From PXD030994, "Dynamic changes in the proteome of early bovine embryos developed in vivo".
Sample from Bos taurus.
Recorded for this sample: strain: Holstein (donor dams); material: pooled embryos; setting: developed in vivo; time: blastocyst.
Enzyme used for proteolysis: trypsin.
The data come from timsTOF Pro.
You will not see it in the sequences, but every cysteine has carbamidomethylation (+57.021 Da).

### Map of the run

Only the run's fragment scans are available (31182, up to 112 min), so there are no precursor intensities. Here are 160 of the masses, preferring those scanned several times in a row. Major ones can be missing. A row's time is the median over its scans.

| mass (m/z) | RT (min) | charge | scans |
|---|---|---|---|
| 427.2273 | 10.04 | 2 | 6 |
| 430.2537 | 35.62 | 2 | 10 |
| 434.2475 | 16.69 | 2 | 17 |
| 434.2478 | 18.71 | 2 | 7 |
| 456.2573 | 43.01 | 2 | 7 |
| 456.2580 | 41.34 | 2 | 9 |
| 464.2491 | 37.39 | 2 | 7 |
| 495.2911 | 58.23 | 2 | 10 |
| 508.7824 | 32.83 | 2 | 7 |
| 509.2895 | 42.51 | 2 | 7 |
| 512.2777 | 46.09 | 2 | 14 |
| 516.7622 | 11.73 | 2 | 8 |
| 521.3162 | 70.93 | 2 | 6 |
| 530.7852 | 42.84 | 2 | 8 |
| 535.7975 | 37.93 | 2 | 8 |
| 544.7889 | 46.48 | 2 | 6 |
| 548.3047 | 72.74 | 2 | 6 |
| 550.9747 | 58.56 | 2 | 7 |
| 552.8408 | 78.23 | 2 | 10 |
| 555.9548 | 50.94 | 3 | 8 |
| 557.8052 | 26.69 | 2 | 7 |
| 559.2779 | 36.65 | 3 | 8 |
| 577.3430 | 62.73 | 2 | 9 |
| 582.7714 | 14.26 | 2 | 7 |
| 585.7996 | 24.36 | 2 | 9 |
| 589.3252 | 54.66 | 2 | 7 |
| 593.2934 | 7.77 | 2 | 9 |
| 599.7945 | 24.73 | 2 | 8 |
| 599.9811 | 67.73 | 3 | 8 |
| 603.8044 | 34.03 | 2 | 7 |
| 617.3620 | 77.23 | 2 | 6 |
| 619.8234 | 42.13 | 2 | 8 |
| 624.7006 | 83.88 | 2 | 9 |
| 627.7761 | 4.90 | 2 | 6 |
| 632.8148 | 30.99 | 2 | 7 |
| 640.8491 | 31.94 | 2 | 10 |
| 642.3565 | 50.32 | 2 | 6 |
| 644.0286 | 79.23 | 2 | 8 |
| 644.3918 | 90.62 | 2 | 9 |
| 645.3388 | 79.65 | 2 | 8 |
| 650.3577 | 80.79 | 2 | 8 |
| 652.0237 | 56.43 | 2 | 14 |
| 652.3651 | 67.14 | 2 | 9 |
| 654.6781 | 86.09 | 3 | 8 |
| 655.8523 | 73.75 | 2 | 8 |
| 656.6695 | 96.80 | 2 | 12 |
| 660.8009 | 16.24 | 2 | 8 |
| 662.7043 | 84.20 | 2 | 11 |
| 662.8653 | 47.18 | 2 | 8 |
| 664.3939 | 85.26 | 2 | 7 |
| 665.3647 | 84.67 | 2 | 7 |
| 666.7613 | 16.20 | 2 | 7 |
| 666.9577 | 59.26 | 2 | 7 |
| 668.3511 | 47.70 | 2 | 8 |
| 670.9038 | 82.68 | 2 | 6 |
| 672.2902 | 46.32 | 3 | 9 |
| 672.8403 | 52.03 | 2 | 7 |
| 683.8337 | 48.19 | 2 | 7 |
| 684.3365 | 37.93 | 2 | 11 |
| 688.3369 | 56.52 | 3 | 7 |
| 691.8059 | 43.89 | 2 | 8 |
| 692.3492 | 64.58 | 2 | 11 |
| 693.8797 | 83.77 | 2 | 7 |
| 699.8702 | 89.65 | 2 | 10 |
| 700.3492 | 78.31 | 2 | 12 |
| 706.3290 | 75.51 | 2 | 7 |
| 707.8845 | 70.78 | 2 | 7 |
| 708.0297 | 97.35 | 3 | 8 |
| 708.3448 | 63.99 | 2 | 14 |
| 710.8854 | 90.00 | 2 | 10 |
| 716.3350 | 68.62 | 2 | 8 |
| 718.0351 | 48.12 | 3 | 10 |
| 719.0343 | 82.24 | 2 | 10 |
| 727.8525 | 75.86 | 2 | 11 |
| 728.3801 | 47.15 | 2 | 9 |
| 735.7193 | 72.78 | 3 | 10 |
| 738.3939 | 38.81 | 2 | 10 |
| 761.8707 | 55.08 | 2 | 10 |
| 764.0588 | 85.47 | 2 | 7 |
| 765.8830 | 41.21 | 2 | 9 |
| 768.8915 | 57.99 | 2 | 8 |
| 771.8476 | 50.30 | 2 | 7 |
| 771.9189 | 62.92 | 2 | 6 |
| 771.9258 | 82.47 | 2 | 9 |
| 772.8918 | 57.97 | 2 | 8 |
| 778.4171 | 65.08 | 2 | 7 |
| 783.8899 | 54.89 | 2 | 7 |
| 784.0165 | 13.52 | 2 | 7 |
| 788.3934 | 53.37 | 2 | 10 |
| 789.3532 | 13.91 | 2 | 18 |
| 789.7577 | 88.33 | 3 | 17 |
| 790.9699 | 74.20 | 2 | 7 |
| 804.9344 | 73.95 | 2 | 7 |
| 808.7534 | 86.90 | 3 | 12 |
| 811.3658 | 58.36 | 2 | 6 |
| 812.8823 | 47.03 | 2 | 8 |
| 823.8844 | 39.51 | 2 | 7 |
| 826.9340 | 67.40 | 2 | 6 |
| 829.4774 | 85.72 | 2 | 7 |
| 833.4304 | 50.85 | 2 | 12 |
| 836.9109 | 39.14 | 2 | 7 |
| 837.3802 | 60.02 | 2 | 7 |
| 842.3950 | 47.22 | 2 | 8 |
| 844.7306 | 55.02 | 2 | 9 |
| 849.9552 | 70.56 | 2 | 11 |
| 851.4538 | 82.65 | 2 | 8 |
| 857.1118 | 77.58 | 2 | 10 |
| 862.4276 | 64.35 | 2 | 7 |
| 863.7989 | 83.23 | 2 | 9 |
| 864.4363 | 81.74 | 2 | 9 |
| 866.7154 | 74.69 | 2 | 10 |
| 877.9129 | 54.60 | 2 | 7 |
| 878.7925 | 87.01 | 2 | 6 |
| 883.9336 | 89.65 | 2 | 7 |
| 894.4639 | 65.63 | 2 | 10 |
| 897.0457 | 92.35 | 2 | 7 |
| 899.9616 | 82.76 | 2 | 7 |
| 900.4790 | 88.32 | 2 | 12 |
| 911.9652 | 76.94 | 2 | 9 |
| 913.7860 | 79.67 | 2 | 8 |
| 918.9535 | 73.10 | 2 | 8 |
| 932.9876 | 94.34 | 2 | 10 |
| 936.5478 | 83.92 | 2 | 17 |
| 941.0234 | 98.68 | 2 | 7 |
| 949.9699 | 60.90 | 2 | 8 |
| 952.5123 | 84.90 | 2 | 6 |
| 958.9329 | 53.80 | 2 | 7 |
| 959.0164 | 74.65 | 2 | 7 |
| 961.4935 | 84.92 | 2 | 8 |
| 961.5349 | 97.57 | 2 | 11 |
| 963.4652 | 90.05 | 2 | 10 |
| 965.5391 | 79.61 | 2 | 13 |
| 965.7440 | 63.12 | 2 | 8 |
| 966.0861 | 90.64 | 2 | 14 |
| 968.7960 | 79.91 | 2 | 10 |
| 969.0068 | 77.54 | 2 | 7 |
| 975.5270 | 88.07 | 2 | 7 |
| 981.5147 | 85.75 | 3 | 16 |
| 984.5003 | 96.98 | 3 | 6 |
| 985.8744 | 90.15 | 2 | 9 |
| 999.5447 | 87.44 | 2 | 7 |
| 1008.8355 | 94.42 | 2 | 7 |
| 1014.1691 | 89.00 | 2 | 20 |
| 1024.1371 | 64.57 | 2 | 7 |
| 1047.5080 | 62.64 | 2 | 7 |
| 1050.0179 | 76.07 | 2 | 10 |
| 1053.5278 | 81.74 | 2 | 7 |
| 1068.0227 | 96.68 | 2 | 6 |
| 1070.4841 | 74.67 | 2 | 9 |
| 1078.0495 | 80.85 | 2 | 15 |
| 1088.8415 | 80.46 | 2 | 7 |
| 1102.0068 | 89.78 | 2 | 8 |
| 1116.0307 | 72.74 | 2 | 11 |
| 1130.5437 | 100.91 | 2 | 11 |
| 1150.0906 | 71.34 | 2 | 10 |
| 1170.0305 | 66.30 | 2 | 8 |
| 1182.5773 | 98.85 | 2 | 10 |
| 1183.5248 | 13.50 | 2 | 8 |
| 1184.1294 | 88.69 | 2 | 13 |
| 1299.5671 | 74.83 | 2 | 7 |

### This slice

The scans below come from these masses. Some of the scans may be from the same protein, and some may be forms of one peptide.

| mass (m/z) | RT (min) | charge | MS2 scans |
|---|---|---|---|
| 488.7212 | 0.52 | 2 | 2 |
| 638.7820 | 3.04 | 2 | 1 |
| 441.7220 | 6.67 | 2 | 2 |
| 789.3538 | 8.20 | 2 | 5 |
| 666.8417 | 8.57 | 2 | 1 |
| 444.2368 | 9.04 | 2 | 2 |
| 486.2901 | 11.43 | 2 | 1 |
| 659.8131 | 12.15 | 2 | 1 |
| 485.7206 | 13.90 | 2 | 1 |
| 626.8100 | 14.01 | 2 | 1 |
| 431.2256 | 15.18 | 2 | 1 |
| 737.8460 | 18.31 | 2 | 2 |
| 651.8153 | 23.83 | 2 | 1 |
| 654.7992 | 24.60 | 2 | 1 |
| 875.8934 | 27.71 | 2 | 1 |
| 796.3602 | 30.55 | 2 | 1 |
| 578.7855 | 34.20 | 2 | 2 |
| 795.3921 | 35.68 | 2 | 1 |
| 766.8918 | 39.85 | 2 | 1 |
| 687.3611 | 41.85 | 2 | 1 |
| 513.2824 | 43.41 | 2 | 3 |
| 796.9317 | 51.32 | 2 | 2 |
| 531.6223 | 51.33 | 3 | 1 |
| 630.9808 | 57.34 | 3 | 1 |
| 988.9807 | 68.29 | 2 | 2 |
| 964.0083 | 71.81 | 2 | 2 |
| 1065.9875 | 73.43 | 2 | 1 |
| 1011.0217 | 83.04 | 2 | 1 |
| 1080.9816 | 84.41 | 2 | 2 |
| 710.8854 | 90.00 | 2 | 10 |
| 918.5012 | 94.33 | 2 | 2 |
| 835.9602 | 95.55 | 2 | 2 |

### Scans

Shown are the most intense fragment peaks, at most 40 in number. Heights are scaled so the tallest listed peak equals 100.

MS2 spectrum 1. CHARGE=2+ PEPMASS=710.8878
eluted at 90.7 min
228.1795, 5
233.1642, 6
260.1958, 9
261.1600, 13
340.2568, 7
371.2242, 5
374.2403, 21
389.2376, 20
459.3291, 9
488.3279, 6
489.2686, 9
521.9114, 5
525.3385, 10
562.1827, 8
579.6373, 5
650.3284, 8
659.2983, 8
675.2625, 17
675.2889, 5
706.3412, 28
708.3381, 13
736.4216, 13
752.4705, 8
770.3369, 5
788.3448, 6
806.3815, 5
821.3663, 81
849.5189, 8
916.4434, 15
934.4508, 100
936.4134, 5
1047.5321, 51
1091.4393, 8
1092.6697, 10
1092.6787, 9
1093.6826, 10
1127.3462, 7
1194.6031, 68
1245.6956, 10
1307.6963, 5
Explained peaks:
260.1958 → y2
389.2376 → y3
706.3412 → y6
821.3663 → y7
934.4508 → y8
1047.5321 → y9
1194.6031 → y10
1307.6963 → y11
374.2403 → b3
371.2242 → y3-H2O
916.4434 → y8-H2O
233.1642 → internal LF-CO
261.1600 → internal LF
489.2686 → internal FILD
Suggested sequence: ILFILDGMEELK (prob. 99%)
Protein: NACHT, LRR and PYD domains-containing protein 9 (NLRP9, Q288C4)

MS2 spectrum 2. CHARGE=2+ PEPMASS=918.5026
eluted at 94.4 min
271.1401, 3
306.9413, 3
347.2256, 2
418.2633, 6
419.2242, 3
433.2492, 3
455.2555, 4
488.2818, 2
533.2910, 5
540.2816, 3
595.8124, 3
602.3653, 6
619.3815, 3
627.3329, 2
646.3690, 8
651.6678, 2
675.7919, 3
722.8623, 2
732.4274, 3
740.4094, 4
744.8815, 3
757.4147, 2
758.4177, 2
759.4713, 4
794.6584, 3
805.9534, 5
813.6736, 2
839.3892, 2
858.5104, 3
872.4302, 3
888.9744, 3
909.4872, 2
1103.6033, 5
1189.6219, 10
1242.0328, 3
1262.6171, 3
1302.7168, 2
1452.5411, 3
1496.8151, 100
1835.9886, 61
Explained peaks:
347.2256 → y3
418.2633 → y4
533.2910 → y5
646.3690 → y6
759.4713 → y7
858.5104 → y8
1189.6219 → y11
1302.7168 → y12
1496.8151 → y14
740.4094 → y14-NH3++
419.2242 → b4-H2O
909.4872 → precursor-H2O++
1835.9886 → precursor
Suggested sequence: EPLPPLSEDVLLDALSK (prob. 99%)
Protein: Calpastatin (Q9XSX1)

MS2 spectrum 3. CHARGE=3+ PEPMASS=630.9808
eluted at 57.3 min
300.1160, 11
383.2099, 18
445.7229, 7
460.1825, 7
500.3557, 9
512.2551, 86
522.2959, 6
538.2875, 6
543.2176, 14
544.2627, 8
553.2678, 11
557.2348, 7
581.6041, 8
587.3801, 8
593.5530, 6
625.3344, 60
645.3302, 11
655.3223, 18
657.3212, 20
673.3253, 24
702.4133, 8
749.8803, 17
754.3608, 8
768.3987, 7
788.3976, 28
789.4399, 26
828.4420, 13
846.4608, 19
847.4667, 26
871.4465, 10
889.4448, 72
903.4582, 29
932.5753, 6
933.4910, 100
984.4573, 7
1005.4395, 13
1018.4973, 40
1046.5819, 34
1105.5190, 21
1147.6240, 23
Explained peaks:
383.2099 → y3
512.2551 → y4
625.3344 → y5
788.3976 → y6
889.4448 → y7
1018.4973 → y8
1105.5190 → y9
553.2678 → y9++
673.3253 → b6
871.4465 → y7-H2O
544.2627 → y9-H2O++
749.8803 → y13-H2O++
543.2176 → b5-NH3
655.3223 → b6-H2O
768.3987 → b7-H2O
984.4573 → b9-H2O
645.3302 → a6
Suggested sequence: QM(+15.99)VQGLLSETYLEAHR (prob. 99%)
Protein: DNA replication licensing factor MCM7 (MCM7, Q3ZBH9)

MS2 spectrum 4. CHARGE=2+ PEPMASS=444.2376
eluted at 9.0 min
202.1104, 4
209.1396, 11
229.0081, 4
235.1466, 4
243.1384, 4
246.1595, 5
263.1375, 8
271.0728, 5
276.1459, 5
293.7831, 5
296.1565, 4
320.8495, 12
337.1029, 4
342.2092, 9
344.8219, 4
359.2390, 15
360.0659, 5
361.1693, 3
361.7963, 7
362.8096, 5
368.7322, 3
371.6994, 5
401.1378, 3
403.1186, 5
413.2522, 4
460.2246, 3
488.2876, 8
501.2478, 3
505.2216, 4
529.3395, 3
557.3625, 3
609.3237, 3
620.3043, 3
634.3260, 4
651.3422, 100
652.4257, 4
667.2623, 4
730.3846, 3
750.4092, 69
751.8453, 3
Explained peaks:
246.1595 → y2
359.2390 → y3
488.2876 → y4
651.3422 → y5
750.4092 → y6
342.2092 → y3-NH3
634.3260 → y5-NH3
209.1396 → a2
263.1375 → internal VY
Suggested sequence: HVYEIAR (prob. 99%)
Protein: Large ribosomal subunit protein uL11m (MRPL11, Q2YDI0)

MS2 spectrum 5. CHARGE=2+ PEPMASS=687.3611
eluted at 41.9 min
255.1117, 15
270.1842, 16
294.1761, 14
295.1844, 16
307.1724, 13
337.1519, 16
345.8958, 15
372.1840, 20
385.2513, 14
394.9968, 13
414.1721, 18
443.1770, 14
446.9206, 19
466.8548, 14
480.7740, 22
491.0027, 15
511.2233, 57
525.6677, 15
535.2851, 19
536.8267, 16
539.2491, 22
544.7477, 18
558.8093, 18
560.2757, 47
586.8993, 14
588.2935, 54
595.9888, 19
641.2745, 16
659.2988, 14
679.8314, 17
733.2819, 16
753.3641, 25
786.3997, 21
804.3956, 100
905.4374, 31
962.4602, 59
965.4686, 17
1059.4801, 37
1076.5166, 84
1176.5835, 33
Explained peaks:
294.1761 → y2
560.2757 → y4
804.3956 → y6
905.4374 → y7
962.4602 → y8
1076.5166 → y9
588.2935 → y10++
786.3997 → y6-H2O
1059.4801 → y9-NH3
372.1840 → internal VNGT
414.1721 → internal FHE
511.2233 → internal PFHE
Suggested sequence: VVVNGTPFHEFK (prob. 99%)
Protein: Galectin-4 (LGALS4, Q3T0D6)

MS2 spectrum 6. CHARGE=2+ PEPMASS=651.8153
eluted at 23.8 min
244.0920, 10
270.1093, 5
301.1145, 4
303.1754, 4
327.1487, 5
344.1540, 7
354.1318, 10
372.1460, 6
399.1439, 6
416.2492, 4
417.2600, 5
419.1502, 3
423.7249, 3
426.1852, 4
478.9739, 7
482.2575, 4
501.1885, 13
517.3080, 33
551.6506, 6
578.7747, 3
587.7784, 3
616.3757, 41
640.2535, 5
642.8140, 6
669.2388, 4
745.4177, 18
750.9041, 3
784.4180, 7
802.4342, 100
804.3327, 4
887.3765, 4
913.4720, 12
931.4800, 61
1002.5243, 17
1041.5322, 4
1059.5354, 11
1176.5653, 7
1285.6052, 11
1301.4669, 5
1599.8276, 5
Explained peaks:
303.1754 → y2
517.3080 → y4
616.3757 → y5
745.4177 → y6
802.4342 → y7
931.4800 → y8
1002.5243 → y9
1059.5354 → y10
587.7784 → y11++
244.0920 → b3
301.1145 → b4
372.1460 → b5
501.1885 → b6
887.3765 → b10
784.4180 → y7-H2O
913.4720 → y8-H2O
1041.5322 → y10-H2O
578.7747 → y11-H2O++
669.2388 → b8-H2O
344.1540 → a5
642.8140 → precursor-H2O++
Suggested sequence: GADGAEGEVTLQR (prob. 99%)
Protein: Solute carrier family 7 member 5 (SLC7A5, A0A3Q1LKY5)

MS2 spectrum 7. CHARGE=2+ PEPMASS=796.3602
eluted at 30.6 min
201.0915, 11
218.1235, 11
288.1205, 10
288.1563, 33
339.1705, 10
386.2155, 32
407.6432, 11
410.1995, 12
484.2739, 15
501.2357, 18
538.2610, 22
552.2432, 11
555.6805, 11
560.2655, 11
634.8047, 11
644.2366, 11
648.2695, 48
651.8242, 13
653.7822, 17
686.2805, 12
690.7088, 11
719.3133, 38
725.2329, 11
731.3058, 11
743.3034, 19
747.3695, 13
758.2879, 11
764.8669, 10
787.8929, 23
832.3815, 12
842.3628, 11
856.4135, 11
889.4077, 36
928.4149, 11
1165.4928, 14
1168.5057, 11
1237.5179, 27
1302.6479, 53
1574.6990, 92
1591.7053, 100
Explained peaks:
386.2155 → y3
501.2357 → y4
648.2695 → y5
719.3133 → y6
832.3815 → y7
889.4077 → y8
1165.4928 → y10
339.1705 → b3-NH3
410.1995 → b4-NH3
538.2610 → b5-H2O
686.2805 → b6-NH3
743.3034 → b7-NH3
1591.7053 → precursor
Suggested sequence: QNLAEM(+15.99)GLAM(+15.99)DPNR (prob. 98%)
Protein: Nucleolar protein 16 (NOP16, Q5E996)

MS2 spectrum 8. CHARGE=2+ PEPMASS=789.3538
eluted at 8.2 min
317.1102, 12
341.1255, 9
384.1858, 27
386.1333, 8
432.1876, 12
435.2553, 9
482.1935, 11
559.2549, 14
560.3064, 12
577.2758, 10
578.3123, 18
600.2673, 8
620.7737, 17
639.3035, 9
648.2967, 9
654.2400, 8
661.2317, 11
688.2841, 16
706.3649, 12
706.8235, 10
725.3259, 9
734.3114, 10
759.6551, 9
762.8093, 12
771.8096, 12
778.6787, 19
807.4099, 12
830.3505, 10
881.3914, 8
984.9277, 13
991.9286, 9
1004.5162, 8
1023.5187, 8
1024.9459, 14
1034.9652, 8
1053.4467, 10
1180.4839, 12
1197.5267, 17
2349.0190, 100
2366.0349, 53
Explained peaks: -
Suggested sequence: not identified

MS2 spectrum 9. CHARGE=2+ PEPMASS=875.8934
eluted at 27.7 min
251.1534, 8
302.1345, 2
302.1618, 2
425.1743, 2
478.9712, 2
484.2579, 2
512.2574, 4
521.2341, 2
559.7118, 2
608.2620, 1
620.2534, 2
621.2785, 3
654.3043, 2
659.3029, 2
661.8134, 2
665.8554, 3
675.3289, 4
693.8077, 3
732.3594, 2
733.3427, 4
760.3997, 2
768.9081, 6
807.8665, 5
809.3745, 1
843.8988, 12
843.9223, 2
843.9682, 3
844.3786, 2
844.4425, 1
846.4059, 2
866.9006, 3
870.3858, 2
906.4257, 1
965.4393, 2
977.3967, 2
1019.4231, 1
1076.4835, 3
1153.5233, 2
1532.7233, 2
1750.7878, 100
Explained peaks:
1076.4835 → y10
693.8077 → y12++
251.1534 → b2
512.2574 → b4
675.3289 → b5
732.3594 → b6
906.4257 → b8
661.8134 → y12-CH4SO++
866.9006 → precursor-H2O++
Suggested sequence: HLNFYGSSLSHM(+15.99)DAR (prob. 90%)
Protein: NACHT, LRR and PYD domains-containing protein 9 (NLRP9, Q288C4)

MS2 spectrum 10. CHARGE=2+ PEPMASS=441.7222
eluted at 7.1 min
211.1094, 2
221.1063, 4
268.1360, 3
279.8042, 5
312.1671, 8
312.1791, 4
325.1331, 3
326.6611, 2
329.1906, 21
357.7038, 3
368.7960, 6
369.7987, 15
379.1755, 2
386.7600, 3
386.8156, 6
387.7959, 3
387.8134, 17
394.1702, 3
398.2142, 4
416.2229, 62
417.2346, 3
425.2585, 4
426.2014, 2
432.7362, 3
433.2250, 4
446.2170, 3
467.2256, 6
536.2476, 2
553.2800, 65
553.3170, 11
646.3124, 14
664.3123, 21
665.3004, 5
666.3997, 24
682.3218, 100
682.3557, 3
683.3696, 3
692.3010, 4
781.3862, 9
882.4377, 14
Explained peaks:
329.1906 → y3
416.2229 → y4
553.2800 → y5
467.2256 → b3
312.1671 → y3-NH3
398.2142 → y4-H2O
268.1360 → y5-H2O++
536.2476 → b4-H2O
882.4377 → precursor
379.1755 → internal HSGP
Suggested sequence: (+42.01)-MRHSGPR (prob. 95%)
Protein: tRNA (guanine(10)-N(2))-methyltransferase TRMT11 (TRMT11, A0AAA9T532)

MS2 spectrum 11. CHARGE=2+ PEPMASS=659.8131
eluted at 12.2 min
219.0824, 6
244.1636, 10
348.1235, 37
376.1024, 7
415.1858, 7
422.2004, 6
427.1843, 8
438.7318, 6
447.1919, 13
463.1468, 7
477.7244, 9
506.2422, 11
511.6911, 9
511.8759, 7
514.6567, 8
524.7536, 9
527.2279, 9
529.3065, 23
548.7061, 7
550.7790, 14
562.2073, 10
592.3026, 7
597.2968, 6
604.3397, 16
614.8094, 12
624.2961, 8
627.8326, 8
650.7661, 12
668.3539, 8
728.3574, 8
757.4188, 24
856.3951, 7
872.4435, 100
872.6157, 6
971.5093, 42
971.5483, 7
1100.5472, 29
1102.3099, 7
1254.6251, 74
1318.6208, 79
Explained peaks:
244.1636 → y2
529.3065 → y4
757.4188 → y6
872.4435 → y7
971.5093 → y8
1100.5472 → y9
550.7790 → y9++
624.2961 → y10++
219.0824 → b2
348.1235 → b3
447.1919 → b4
562.2073 → b5
1318.6208 → precursor
Suggested sequence: AM(+15.99)EVDVEERPK (prob. 99%)
Protein: Nucleolar protein 16 (NOP16, Q5E996)

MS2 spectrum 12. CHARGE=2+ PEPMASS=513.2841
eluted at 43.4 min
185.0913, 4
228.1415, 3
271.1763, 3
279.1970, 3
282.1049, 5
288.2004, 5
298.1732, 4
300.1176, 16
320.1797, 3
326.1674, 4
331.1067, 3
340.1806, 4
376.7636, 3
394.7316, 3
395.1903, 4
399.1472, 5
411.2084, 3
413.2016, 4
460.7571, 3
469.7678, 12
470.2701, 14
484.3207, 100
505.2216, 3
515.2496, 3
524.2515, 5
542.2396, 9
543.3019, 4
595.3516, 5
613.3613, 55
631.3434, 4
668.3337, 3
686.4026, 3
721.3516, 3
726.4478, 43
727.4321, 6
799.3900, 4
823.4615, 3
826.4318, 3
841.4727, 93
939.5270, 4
Explained peaks:
288.2004 → y2
484.3207 → y4
613.3613 → y5
726.4478 → y6
841.4727 → y7
469.7678 → y8++
185.0913 → b2
300.1176 → b3
413.2016 → b4
542.2396 → b5
271.1763 → y2-NH3
595.3516 → y5-H2O
823.4615 → y7-H2O
460.7571 → y8-H2O++
282.1049 → b3-H2O
395.1903 → b4-H2O
326.1674 → internal PDL
Suggested sequence: SPDLEPVLR (prob. 99%)
Protein: Kininogen-1 (KNG1, P01044) (or a close relative)

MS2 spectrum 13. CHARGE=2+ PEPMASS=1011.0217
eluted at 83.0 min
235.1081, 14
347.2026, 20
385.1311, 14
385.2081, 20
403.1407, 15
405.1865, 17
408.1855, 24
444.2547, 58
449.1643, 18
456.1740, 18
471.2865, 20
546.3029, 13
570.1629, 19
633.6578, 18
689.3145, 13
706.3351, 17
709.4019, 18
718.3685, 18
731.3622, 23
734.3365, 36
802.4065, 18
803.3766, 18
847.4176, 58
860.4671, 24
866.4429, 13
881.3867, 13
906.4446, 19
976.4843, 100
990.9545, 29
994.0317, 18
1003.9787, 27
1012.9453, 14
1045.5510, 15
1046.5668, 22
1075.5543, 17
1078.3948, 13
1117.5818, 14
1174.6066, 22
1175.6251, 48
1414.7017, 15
Explained peaks:
347.2026 → y3
444.2547 → y4
976.4843 → y9
1075.5543 → y10
385.2081 → b4
734.3365 → b7
847.4176 → b8
1045.5510 → b10
706.3351 → a7
Suggested sequence: LAAESDFIVVACSLTPATR (prob. 90%)
Protein: Glyoxylate reductase/hydroxypyruvate reductase (GRHPR, F1MB84)

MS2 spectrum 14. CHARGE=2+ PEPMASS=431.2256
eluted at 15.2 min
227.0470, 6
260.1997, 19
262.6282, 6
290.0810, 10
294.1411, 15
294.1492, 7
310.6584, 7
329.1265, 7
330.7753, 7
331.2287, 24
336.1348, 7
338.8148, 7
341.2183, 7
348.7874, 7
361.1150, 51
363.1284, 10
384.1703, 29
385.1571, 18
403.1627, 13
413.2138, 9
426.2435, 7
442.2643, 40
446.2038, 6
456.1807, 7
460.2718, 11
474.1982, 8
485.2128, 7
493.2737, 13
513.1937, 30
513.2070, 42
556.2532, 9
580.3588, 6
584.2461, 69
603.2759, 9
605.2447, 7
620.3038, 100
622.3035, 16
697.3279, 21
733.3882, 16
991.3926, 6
Explained peaks:
260.1997 → y2
331.2287 → y3
460.2718 → y4
620.3038 → y5
310.6584 → y5++
733.3882 → y6
442.2643 → y4-H2O
603.2759 → y5-NH3
384.1703 → b3-H2O
385.1571 → b3-NH3
513.2070 → b4-H2O
584.2461 → b5-H2O
697.3279 → b6-H2O
290.0810 → internal CE
361.1150 → internal CEA
403.1627 → internal LCE
474.1982 → internal LCEA
Suggested sequence: QLCEALK (prob. 99%)
Protein: NACHT, LRR and PYD domains-containing protein 9 (NLRP9, Q288C4)

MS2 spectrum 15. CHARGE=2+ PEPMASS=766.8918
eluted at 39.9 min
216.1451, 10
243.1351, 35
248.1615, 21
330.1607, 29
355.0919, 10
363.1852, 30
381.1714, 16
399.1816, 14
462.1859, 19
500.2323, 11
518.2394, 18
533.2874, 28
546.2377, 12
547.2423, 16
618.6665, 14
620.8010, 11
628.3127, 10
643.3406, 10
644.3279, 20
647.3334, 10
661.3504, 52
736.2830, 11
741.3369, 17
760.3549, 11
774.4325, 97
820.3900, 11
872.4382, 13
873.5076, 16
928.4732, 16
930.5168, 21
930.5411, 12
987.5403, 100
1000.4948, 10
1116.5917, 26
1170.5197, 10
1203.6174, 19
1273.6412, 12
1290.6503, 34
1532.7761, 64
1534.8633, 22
Explained peaks:
248.1615 → y2
363.1852 → y3
533.2874 → y5
661.3504 → y6
774.4325 → y7
873.5076 → y8
930.5168 → y9
987.5403 → y10
1116.5917 → y11
1203.6174 → y12
1290.6503 → y13
243.1351 → b2
330.1607 → b3
546.2377 → b5
872.4382 → b9
1000.4948 → b10
643.3406 → y6-H2O
644.3279 → y6-NH3
1273.6412 → y13-NH3
399.1816 → b4-H2O
741.3369 → b8-H2O
1532.7761 → precursor
Suggested sequence: LESSEGGVIQAVDTK (prob. 99%)
Protein: SR-related CTD associated factor 11 (SCAF11, F1N2H2)

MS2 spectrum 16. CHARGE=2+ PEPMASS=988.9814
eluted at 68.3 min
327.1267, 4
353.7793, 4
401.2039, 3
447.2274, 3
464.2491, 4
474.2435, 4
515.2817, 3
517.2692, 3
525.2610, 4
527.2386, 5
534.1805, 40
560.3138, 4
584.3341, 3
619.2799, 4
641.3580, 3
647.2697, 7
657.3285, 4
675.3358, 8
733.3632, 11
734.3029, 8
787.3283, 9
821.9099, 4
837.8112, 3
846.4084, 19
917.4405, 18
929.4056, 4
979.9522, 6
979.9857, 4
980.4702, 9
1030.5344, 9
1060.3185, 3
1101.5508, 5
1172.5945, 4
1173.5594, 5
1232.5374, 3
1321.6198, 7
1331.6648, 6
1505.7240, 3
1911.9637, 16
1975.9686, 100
Explained peaks:
447.2274 → y4
560.3138 → y5
675.3358 → y6
846.4084 → y8
917.4405 → y9
1030.5344 → y10
1101.5508 → y11
1172.5945 → y12
534.1805 → b5
647.2697 → b6
734.3029 → b7
657.3285 → y6-H2O
787.3283 → b8-H2O
929.4056 → b10-H2O
979.9522 → precursor-H2O++
980.4702 → precursor-NH3++
Suggested sequence: (+42.01)-M(+15.99)ETGGLSAAALANGDLGSQR (prob. 90%)
Protein: Tubulin-specific chaperone C (TBCC, Q3SZE9)

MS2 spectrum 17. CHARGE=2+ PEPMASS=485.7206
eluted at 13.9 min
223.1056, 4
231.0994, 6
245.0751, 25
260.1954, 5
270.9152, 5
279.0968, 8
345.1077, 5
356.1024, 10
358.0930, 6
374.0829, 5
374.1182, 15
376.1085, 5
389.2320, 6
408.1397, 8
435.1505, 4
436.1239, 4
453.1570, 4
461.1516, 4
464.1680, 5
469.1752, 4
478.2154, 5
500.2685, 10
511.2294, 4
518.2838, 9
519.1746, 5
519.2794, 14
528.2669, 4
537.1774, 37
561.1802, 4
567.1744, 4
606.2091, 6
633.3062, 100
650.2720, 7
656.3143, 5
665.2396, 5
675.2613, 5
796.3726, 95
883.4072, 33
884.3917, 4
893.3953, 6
Explained peaks:
260.1954 → y2
389.2320 → y3
518.2838 → y4
633.3062 → y5
796.3726 → y6
883.4072 → y7
453.1570 → b4
500.2685 → y4-H2O
435.1505 → b4-H2O
245.0751 → internal DE
279.0968 → internal YD
374.1182 → internal DEE
408.1397 → internal YDE
537.1774 → internal YDEE
Suggested sequence: SSYDEEIK (prob. 99%)
Protein: NACHT, LRR and PYD domains-containing protein 9 (NLRP9, Q288C4)

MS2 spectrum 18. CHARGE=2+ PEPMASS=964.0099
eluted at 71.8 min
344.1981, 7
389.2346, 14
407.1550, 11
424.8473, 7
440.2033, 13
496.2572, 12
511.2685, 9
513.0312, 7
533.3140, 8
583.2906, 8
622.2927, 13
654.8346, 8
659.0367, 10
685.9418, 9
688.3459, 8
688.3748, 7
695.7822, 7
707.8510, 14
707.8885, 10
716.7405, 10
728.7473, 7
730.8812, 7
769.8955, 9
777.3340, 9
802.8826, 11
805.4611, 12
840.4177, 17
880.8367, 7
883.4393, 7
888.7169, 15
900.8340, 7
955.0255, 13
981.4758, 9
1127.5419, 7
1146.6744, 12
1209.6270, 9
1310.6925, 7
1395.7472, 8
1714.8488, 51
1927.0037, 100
Explained peaks:
389.2346 → y3
688.3748 → y6
1209.6270 → y11
1395.7472 → y13
1714.8488 → y16
1310.6925 → b13
769.8955 → b15++
955.0255 → precursor-H2O++
1927.0037 → precursor
407.1550 → internal STMS
Suggested sequence: VISTMSVGVDHLALDEIK (prob. 90%)
Protein: Glyoxylate reductase/hydroxypyruvate reductase (GRHPR, F1MB84)

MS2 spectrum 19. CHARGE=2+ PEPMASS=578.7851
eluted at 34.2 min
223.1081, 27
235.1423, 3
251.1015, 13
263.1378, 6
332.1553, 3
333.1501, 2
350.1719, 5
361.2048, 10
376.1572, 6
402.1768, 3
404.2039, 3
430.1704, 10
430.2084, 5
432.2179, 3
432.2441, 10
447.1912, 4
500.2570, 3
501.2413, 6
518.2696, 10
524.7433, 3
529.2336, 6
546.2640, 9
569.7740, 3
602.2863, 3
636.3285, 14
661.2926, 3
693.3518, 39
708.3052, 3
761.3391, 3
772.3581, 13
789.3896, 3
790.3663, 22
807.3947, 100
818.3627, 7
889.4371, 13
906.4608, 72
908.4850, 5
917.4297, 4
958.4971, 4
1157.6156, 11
Explained peaks:
361.2048 → y3
432.2441 → y4
636.3285 → y6
693.3518 → y7
807.3947 → y8
404.2039 → y8++
906.4608 → y9
251.1015 → b2
350.1719 → b3
789.3896 → y8-H2O
790.3663 → y8-NH3
889.4371 → y9-NH3
332.1553 → b3-H2O
447.1912 → b4-NH3
708.3052 → b7-NH3
223.1081 → a2
569.7740 → precursor-H2O++
235.1423 → internal YV-CO
263.1378 → internal YV
376.1572 → internal NGGF
Suggested sequence: SYVNGGFAVDK (prob. 99%)
Protein: Excitatory amino acid transporter 3 (SLC1A1, Q95135)

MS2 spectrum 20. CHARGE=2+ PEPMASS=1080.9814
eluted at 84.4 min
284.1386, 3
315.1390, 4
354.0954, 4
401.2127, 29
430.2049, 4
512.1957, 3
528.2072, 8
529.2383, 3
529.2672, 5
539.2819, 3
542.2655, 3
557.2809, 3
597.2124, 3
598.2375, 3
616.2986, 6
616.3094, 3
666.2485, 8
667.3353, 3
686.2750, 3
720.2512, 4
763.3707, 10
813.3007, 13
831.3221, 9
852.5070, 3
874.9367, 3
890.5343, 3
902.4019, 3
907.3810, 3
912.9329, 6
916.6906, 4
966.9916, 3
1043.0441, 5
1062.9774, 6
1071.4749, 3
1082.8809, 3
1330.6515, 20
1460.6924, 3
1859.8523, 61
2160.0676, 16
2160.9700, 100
Explained peaks:
401.2127 → y3
529.2672 → y4
616.3094 → y5
763.3707 → y6
1330.6515 → y11
1859.8523 → y16
528.2072 → b4
831.3221 → b7
813.3007 → b7-H2O
2160.9700 → precursor
284.1386 → internal WP
Suggested sequence: DWPESSEPIEDIFSQPER (prob. 90%)
Protein: NACHT, LRR and PYD domains-containing protein 9 (NLRP9, Q288C4)

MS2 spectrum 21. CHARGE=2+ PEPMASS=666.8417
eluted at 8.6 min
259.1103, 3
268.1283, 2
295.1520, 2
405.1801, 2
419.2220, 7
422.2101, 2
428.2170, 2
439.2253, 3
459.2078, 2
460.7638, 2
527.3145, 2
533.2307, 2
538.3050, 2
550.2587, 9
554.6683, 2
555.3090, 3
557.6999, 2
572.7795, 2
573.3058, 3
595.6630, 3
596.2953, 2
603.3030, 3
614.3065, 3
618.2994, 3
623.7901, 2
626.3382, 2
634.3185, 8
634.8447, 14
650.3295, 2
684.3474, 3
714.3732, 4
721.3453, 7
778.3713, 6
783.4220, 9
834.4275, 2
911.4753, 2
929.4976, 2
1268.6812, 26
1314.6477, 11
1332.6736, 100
Explained peaks:
422.2101 → y3
550.2587 → y4
778.3713 → y6
555.3090 → b5
684.3474 → b6
783.4220 → b7
911.4753 → b8
405.1801 → y3-NH3
533.2307 → y4-NH3
714.3732 → y6-CH4SO
527.3145 → a5
634.8447 → precursor-CH4SO++
1332.6736 → precursor
Suggested sequence: KPDTIEVQQM(+15.99)K (prob. 90%)
Protein: Moesin (MSN, Q2HJ49) (or a close relative)
Likely also present: ATAEQISSQTGNK, 2+, precursor 667.83. Ions: y4 419.2220, b6 614.3065, y7 721.3453, y8 834.4275

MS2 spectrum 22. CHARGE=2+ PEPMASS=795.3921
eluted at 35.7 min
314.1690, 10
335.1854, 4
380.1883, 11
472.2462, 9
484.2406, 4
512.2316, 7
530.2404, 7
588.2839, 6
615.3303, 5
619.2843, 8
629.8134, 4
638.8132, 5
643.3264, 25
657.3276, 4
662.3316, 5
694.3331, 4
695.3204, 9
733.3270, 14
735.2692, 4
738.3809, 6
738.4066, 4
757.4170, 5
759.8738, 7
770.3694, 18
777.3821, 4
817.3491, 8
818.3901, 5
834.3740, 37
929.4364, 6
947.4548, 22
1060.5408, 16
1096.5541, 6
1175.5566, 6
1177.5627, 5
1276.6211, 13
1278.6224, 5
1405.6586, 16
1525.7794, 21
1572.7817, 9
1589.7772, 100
Explained peaks:
472.2462 → y4
619.2843 → y5
733.3270 → y6
834.3740 → y7
947.4548 → y8
1060.5408 → y9
1175.5566 → y10
588.2839 → y10++
1276.6211 → y11
638.8132 → y11++
1405.6586 → y12
759.8738 → y13++
314.1690 → b3
530.2404 → b5
643.3264 → b6
817.3491 → y7-NH3
929.4364 → y8-H2O
629.8134 → y11-H2O++
694.3331 → y12-H2O++
512.2316 → b5-H2O
738.4066 → b7-H2O
615.3303 → a6
1589.7772 → precursor
Suggested sequence: ALETDLLTNM(+15.99)HTSK (prob. 99%)
Protein: Neurotensin/neuromedin N (NTS, P01156)

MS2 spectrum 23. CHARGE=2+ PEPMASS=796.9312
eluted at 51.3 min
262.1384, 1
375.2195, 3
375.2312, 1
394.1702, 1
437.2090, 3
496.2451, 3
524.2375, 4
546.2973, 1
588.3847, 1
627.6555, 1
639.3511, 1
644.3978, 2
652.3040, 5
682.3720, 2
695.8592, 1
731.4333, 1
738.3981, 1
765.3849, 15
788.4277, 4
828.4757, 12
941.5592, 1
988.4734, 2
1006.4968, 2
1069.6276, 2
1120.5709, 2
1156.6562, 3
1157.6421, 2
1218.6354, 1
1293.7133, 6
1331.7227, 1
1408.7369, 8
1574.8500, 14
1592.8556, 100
Explained peaks:
262.1384 → y2
375.2195 → y3
644.3978 → y6
731.4333 → y7
828.4757 → y8
941.5592 → y9
1069.6276 → y10
1156.6562 → y11
1293.7133 → y12
1408.7369 → y13
437.2090 → b4
524.2375 → b5
652.3040 → b6
765.3849 → b7
1006.4968 → b10
1218.6354 → b12
1331.7227 → b13
695.8592 → y13-H2O++
988.4734 → b10-H2O
496.2451 → a5
788.4277 → precursor-NH3++
1592.8556 → precursor
Suggested sequence: ALDHSQLPSGLVIDK (prob. 99%)
Protein: PDZ and LIM domain protein 1 (PDLIM1, Q5E9E1)

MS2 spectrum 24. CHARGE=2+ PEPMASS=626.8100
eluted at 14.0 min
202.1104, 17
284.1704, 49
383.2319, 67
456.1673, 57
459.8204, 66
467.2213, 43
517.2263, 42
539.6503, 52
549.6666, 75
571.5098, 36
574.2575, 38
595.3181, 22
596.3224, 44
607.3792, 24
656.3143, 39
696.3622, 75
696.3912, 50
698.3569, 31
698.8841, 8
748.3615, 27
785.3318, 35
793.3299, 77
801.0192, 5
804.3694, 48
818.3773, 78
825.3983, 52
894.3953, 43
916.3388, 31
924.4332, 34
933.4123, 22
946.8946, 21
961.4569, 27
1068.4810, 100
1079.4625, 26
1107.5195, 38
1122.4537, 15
Explained peaks:
284.1704 → y2
383.2319 → y3
595.3181 → y5
696.3622 → y6
825.3983 → y7
1068.4810 → y9
Suggested sequence: ALENETPDVHK (prob. 99%)
Protein: non-specific serine/threonine protein kinase (SLK, G3X696)

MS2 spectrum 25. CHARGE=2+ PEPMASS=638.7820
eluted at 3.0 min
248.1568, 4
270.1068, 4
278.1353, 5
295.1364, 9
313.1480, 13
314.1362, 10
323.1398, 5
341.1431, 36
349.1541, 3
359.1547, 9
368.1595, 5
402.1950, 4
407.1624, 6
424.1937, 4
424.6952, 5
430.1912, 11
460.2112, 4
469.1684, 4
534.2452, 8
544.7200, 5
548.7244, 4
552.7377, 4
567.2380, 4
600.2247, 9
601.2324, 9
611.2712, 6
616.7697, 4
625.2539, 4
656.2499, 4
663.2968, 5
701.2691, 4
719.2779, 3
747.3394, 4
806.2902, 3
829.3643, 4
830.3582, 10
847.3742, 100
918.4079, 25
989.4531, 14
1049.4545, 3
Explained peaks:
248.1568 → y2
534.2452 → y5
663.2968 → y6
847.3742 → y8
424.1937 → y8++
918.4079 → y9
989.4531 → y10
359.1547 → b4
430.1912 → b5
402.1950 → y4-H2O
323.1398 → y6-H2O++
829.3643 → y8-H2O
830.3582 → y8-NH3
270.1068 → b3-H2O
341.1431 → b4-H2O
600.2247 → internal PSENGD
Suggested sequence: EGTAAPSENGDTK (prob. 99%)
Protein: High mobility group nucleosome-binding domain-containing protein 3 (HMGN3, Q3ZBV4)

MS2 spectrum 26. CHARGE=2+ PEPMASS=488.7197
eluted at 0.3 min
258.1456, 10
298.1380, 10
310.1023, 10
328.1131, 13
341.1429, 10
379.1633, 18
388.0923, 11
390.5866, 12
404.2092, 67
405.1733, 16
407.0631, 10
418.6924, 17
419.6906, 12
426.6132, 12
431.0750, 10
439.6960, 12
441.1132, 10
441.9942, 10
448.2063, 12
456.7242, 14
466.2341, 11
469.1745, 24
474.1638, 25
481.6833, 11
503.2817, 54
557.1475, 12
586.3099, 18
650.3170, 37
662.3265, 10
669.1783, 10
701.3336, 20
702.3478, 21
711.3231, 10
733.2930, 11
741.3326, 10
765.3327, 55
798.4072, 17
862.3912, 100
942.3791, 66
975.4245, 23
Explained peaks:
404.2092 → y4
503.2817 → y5
650.3170 → y6
765.3327 → y7
862.3912 → y8
474.1638 → b4
258.1456 → y2-H2O
310.1023 → b3-NH3
456.7242 → precursor-CH4SO++
Suggested sequence: NPDM(+15.99)VAGEK (prob. 99%)
Protein: Eukaryotic translation initiation factor 2 subunit 2 (EIF2S2, Q5E9D0)

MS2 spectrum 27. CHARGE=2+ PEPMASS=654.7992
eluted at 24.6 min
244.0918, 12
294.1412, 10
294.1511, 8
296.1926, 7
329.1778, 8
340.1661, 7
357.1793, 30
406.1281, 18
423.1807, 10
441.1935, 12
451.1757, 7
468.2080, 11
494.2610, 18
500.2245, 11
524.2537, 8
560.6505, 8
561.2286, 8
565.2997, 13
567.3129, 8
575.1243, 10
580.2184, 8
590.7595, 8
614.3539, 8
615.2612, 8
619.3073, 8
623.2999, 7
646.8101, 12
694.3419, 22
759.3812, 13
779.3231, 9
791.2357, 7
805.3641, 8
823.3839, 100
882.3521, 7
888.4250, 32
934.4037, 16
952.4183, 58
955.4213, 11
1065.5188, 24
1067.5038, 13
Explained peaks:
294.1511 → y2
494.2610 → y4
565.2997 → y5
694.3419 → y6
823.3839 → y7
952.4183 → y8
1065.5188 → y9
244.0918 → b2
357.1793 → b3
615.2612 → b5
759.3812 → y7-CH4SO
805.3641 → y7-H2O
888.4250 → y8-CH4SO
934.4037 → y8-H2O
524.2537 → y9-H2O++
468.2080 → b4-H2O
329.1778 → a3
Suggested sequence: ENLEEEATVM(+15.99)K (prob. 99%)
Protein: NADH dehydrogenase [ubiquinone] 1 alpha subcomplex subunit 13 (NDUFA13, Q95KV7)

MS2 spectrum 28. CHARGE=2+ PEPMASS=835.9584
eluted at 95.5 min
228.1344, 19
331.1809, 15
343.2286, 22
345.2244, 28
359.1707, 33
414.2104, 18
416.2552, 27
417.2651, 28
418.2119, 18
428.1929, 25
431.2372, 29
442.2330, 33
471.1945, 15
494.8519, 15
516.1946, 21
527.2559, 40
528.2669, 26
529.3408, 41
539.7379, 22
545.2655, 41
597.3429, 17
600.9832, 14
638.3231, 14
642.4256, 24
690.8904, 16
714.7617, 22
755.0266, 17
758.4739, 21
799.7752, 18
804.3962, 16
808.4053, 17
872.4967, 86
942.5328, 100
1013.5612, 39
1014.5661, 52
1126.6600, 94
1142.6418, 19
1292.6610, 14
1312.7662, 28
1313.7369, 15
Explained peaks:
345.2244 → y3
416.2552 → y4
529.3408 → y5
642.4256 → y6
942.5328 → y9
1013.5612 → y10
1126.6600 → y11
1312.7662 → y13
228.1344 → b2
359.1707 → b3
545.2655 → b5
428.1929 → b4-H2O
527.2559 → b5-H2O
331.1809 → a3
Suggested sequence: NIMSVLAADNLLAGLR (prob. 99%)
Protein: Glyoxylate reductase/hydroxypyruvate reductase (GRHPR, F1MB84)

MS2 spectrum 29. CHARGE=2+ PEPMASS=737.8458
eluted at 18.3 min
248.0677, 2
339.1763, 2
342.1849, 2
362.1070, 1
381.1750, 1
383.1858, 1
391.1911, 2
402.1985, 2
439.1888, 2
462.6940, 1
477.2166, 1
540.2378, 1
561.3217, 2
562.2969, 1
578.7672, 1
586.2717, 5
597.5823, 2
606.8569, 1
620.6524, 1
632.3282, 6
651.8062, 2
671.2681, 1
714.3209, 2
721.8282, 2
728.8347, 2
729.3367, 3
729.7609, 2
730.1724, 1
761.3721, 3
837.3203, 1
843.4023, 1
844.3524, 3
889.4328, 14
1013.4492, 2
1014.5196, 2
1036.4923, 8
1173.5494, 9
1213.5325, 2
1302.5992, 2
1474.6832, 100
Explained peaks:
391.1911 → y3
632.3282 → y6
761.3721 → y7
889.4328 → y8
1036.4923 → y9
1173.5494 → y10
1302.5992 → y11
651.8062 → y11++
439.1888 → b4
586.2717 → b5
714.3209 → b6
1013.4492 → b9
1213.5325 → b11
578.7672 → y10-NH3++
728.8347 → precursor-H2O++
729.3367 → precursor-NH3++
1474.6832 → precursor
Suggested sequence: TAEHFQEAVAESR (prob. 99%)
Protein: 45 kDa calcium-binding protein (SDF4, Q3ZBZ1)

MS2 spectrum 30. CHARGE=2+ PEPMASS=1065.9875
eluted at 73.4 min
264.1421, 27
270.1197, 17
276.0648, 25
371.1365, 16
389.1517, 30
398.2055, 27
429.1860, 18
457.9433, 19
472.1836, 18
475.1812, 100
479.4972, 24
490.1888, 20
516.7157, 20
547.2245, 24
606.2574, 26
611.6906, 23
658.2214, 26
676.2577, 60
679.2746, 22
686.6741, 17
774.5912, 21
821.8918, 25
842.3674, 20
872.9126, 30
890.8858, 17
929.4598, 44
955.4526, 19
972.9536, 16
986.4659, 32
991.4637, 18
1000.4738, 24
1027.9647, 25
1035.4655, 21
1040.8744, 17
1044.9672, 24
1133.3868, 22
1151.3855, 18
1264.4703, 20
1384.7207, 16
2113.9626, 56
Explained peaks:
276.0648 → b2
389.1517 → b3
490.1888 → b4
547.2245 → b5
676.2577 → b6
1151.3855 → b10
1264.4703 → b11
371.1365 → b3-H2O
472.1836 → b4-H2O
1133.3868 → b10-H2O
Suggested sequence: CDITGEACEDIASVLVHNK (prob. 90%)
Protein: NACHT, LRR and PYD domains-containing protein 9 (NLRP9, Q288C4)

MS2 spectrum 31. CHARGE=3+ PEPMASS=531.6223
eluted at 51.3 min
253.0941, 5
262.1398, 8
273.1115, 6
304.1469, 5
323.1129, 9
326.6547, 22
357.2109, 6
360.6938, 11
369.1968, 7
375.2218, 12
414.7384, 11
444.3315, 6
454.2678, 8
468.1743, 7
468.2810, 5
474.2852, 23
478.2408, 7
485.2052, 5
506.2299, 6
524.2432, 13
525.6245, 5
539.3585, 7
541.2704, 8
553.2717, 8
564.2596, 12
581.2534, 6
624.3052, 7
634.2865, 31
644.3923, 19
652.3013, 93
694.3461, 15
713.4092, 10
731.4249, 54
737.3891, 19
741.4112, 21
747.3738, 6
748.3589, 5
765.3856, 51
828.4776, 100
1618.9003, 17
Same neutral mass as scan 23, in a different charge state and at about the same time. Recurring here: that scan's b5, b6, b7, y2, y3, y6, y7 and y8.
Explained peaks:
262.1398 → y2
375.2218 → y3
474.2852 → y4
644.3923 → y6
731.4249 → y7
828.4776 → y8
414.7384 → y8++
524.2432 → b5
652.3013 → b6
326.6547 → b6++
765.3856 → b7
357.2109 → y3-H2O
713.4092 → y7-H2O
506.2299 → b5-H2O
634.2865 → b6-H2O
747.3738 → b7-H2O
748.3589 → b7-NH3
624.3052 → a6
737.3891 → a7
525.6245 → precursor-H2O+++
253.0941 → internal DH
Suggested sequence: ALDHSQLPSGLVIDK (prob. 99%)
Protein: PDZ and LIM domain protein 1 (PDLIM1, Q5E9E1)

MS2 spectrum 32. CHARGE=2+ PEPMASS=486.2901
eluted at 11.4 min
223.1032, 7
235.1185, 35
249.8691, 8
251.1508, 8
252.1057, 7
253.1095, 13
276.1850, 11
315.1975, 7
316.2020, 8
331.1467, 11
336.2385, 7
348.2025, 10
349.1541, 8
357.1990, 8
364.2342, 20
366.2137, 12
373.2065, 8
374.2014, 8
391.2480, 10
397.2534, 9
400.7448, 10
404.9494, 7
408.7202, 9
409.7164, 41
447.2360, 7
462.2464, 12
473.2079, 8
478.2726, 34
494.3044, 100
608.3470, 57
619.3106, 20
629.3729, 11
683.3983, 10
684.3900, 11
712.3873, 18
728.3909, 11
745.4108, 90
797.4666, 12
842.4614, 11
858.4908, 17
Explained peaks:
397.2534 → y3
494.3044 → y4
608.3470 → y5
745.4108 → y6
373.2065 → y6++
858.4908 → y7
364.2342 → b3
478.2726 → b4
712.3873 → b6
728.3909 → y6-NH3
336.2385 → a3
684.3900 → a6
235.1185 → internal PH
251.1508 → internal LH
252.1057 → internal HN
348.2025 → internal PHL
462.2464 → internal LHNP
Suggested sequence: ILHNPHLK (prob. 99%)
Protein: NACHT, LRR and PYD domains-containing protein 9 (NLRP9, Q288C4)

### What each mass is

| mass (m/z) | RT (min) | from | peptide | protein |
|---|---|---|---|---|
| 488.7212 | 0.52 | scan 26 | NPDM(+15.99)VAGEK | EIF2S2 |
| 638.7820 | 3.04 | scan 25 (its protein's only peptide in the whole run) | EGTAAPSENGDTK | HMGN3 (rests on one peptide) |
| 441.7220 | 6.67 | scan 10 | (+42.01)-MRHSGPR | TRMT11 |
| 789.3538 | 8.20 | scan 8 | not assigned | - |
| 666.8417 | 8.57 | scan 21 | KPDTIEVQQM(+15.99)K | MSN (or a close relative) |
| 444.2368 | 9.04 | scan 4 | HVYEIAR | MRPL11 |
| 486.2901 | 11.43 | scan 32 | ILHNPHLK | NLRP9 |
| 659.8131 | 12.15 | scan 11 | AM(+15.99)EVDVEERPK | NOP16 |
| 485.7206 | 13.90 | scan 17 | SSYDEEIK | NLRP9 |
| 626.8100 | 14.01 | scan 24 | ALENETPDVHK | SLK |
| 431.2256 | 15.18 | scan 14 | QLCEALK | NLRP9 |
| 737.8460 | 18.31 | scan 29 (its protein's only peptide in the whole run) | TAEHFQEAVAESR | SDF4 (rests on one peptide) |
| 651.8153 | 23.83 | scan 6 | GADGAEGEVTLQR | SLC7A5 |
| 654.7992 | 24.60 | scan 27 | ENLEEEATVM(+15.99)K | NDUFA13 |
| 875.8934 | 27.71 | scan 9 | HLNFYGSSLSHM(+15.99)DAR | NLRP9 |
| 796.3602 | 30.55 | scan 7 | QNLAEM(+15.99)GLAM(+15.99)DPNR | NOP16 |
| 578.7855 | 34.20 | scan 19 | SYVNGGFAVDK | SLC1A1 |
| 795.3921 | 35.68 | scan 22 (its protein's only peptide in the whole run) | ALETDLLTNM(+15.99)HTSK | NTS (rests on one peptide) |
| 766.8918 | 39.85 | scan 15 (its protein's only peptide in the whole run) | LESSEGGVIQAVDTK | SCAF11 (rests on one peptide) |
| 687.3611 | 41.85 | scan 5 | VVVNGTPFHEFK | LGALS4 |
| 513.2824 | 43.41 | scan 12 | SPDLEPVLR | KNG1 (or a close relative) |
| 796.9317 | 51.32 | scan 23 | ALDHSQLPSGLVIDK | PDLIM1 |
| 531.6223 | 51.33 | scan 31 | ALDHSQLPSGLVIDK | PDLIM1 |
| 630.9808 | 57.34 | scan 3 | QM(+15.99)VQGLLSETYLEAHR | MCM7 |
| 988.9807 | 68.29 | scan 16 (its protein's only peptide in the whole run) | (+42.01)-M(+15.99)ETGGLSAAALANGDLGSQR | TBCC (rests on one peptide) |
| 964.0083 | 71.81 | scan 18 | VISTMSVGVDHLALDEIK | GRHPR |
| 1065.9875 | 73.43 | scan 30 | CDITGEACEDIASVLVHNK | NLRP9 |
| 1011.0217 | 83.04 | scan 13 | LAAESDFIVVACSLTPATR | GRHPR |
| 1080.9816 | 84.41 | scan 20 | DWPESSEPIEDIFSQPER | NLRP9 |
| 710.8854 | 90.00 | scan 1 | ILFILDGMEELK | NLRP9 |
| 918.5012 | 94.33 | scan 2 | EPLPPLSEDVLLDALSK | Calpastatin (Q9XSX1) |
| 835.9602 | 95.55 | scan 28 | NIMSVLAADNLLAGLR | GRHPR |

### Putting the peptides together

- Scans 1, 9, 14, 17, 20, 30 and 32: 7 peptides of NACHT, LRR and PYD domains-containing protein 9 (NLRP9, Q288C4). These scans cover residues 209-238, 686-715, 729-747 and 957-964 of its 996 residues.
- Scans 7 and 11: 2 peptides of Nucleolar protein 16 (NOP16, Q5E996). These scans cover residues 51-64 and 75-85 of its 178 residues.
- Scans 13, 18 and 28: 3 peptides of Glyoxylate reductase/hydroxypyruvate reductase (GRHPR, F1MB84). These scans cover residues 77-94, 205-223 and 303-318 of its 328 residues.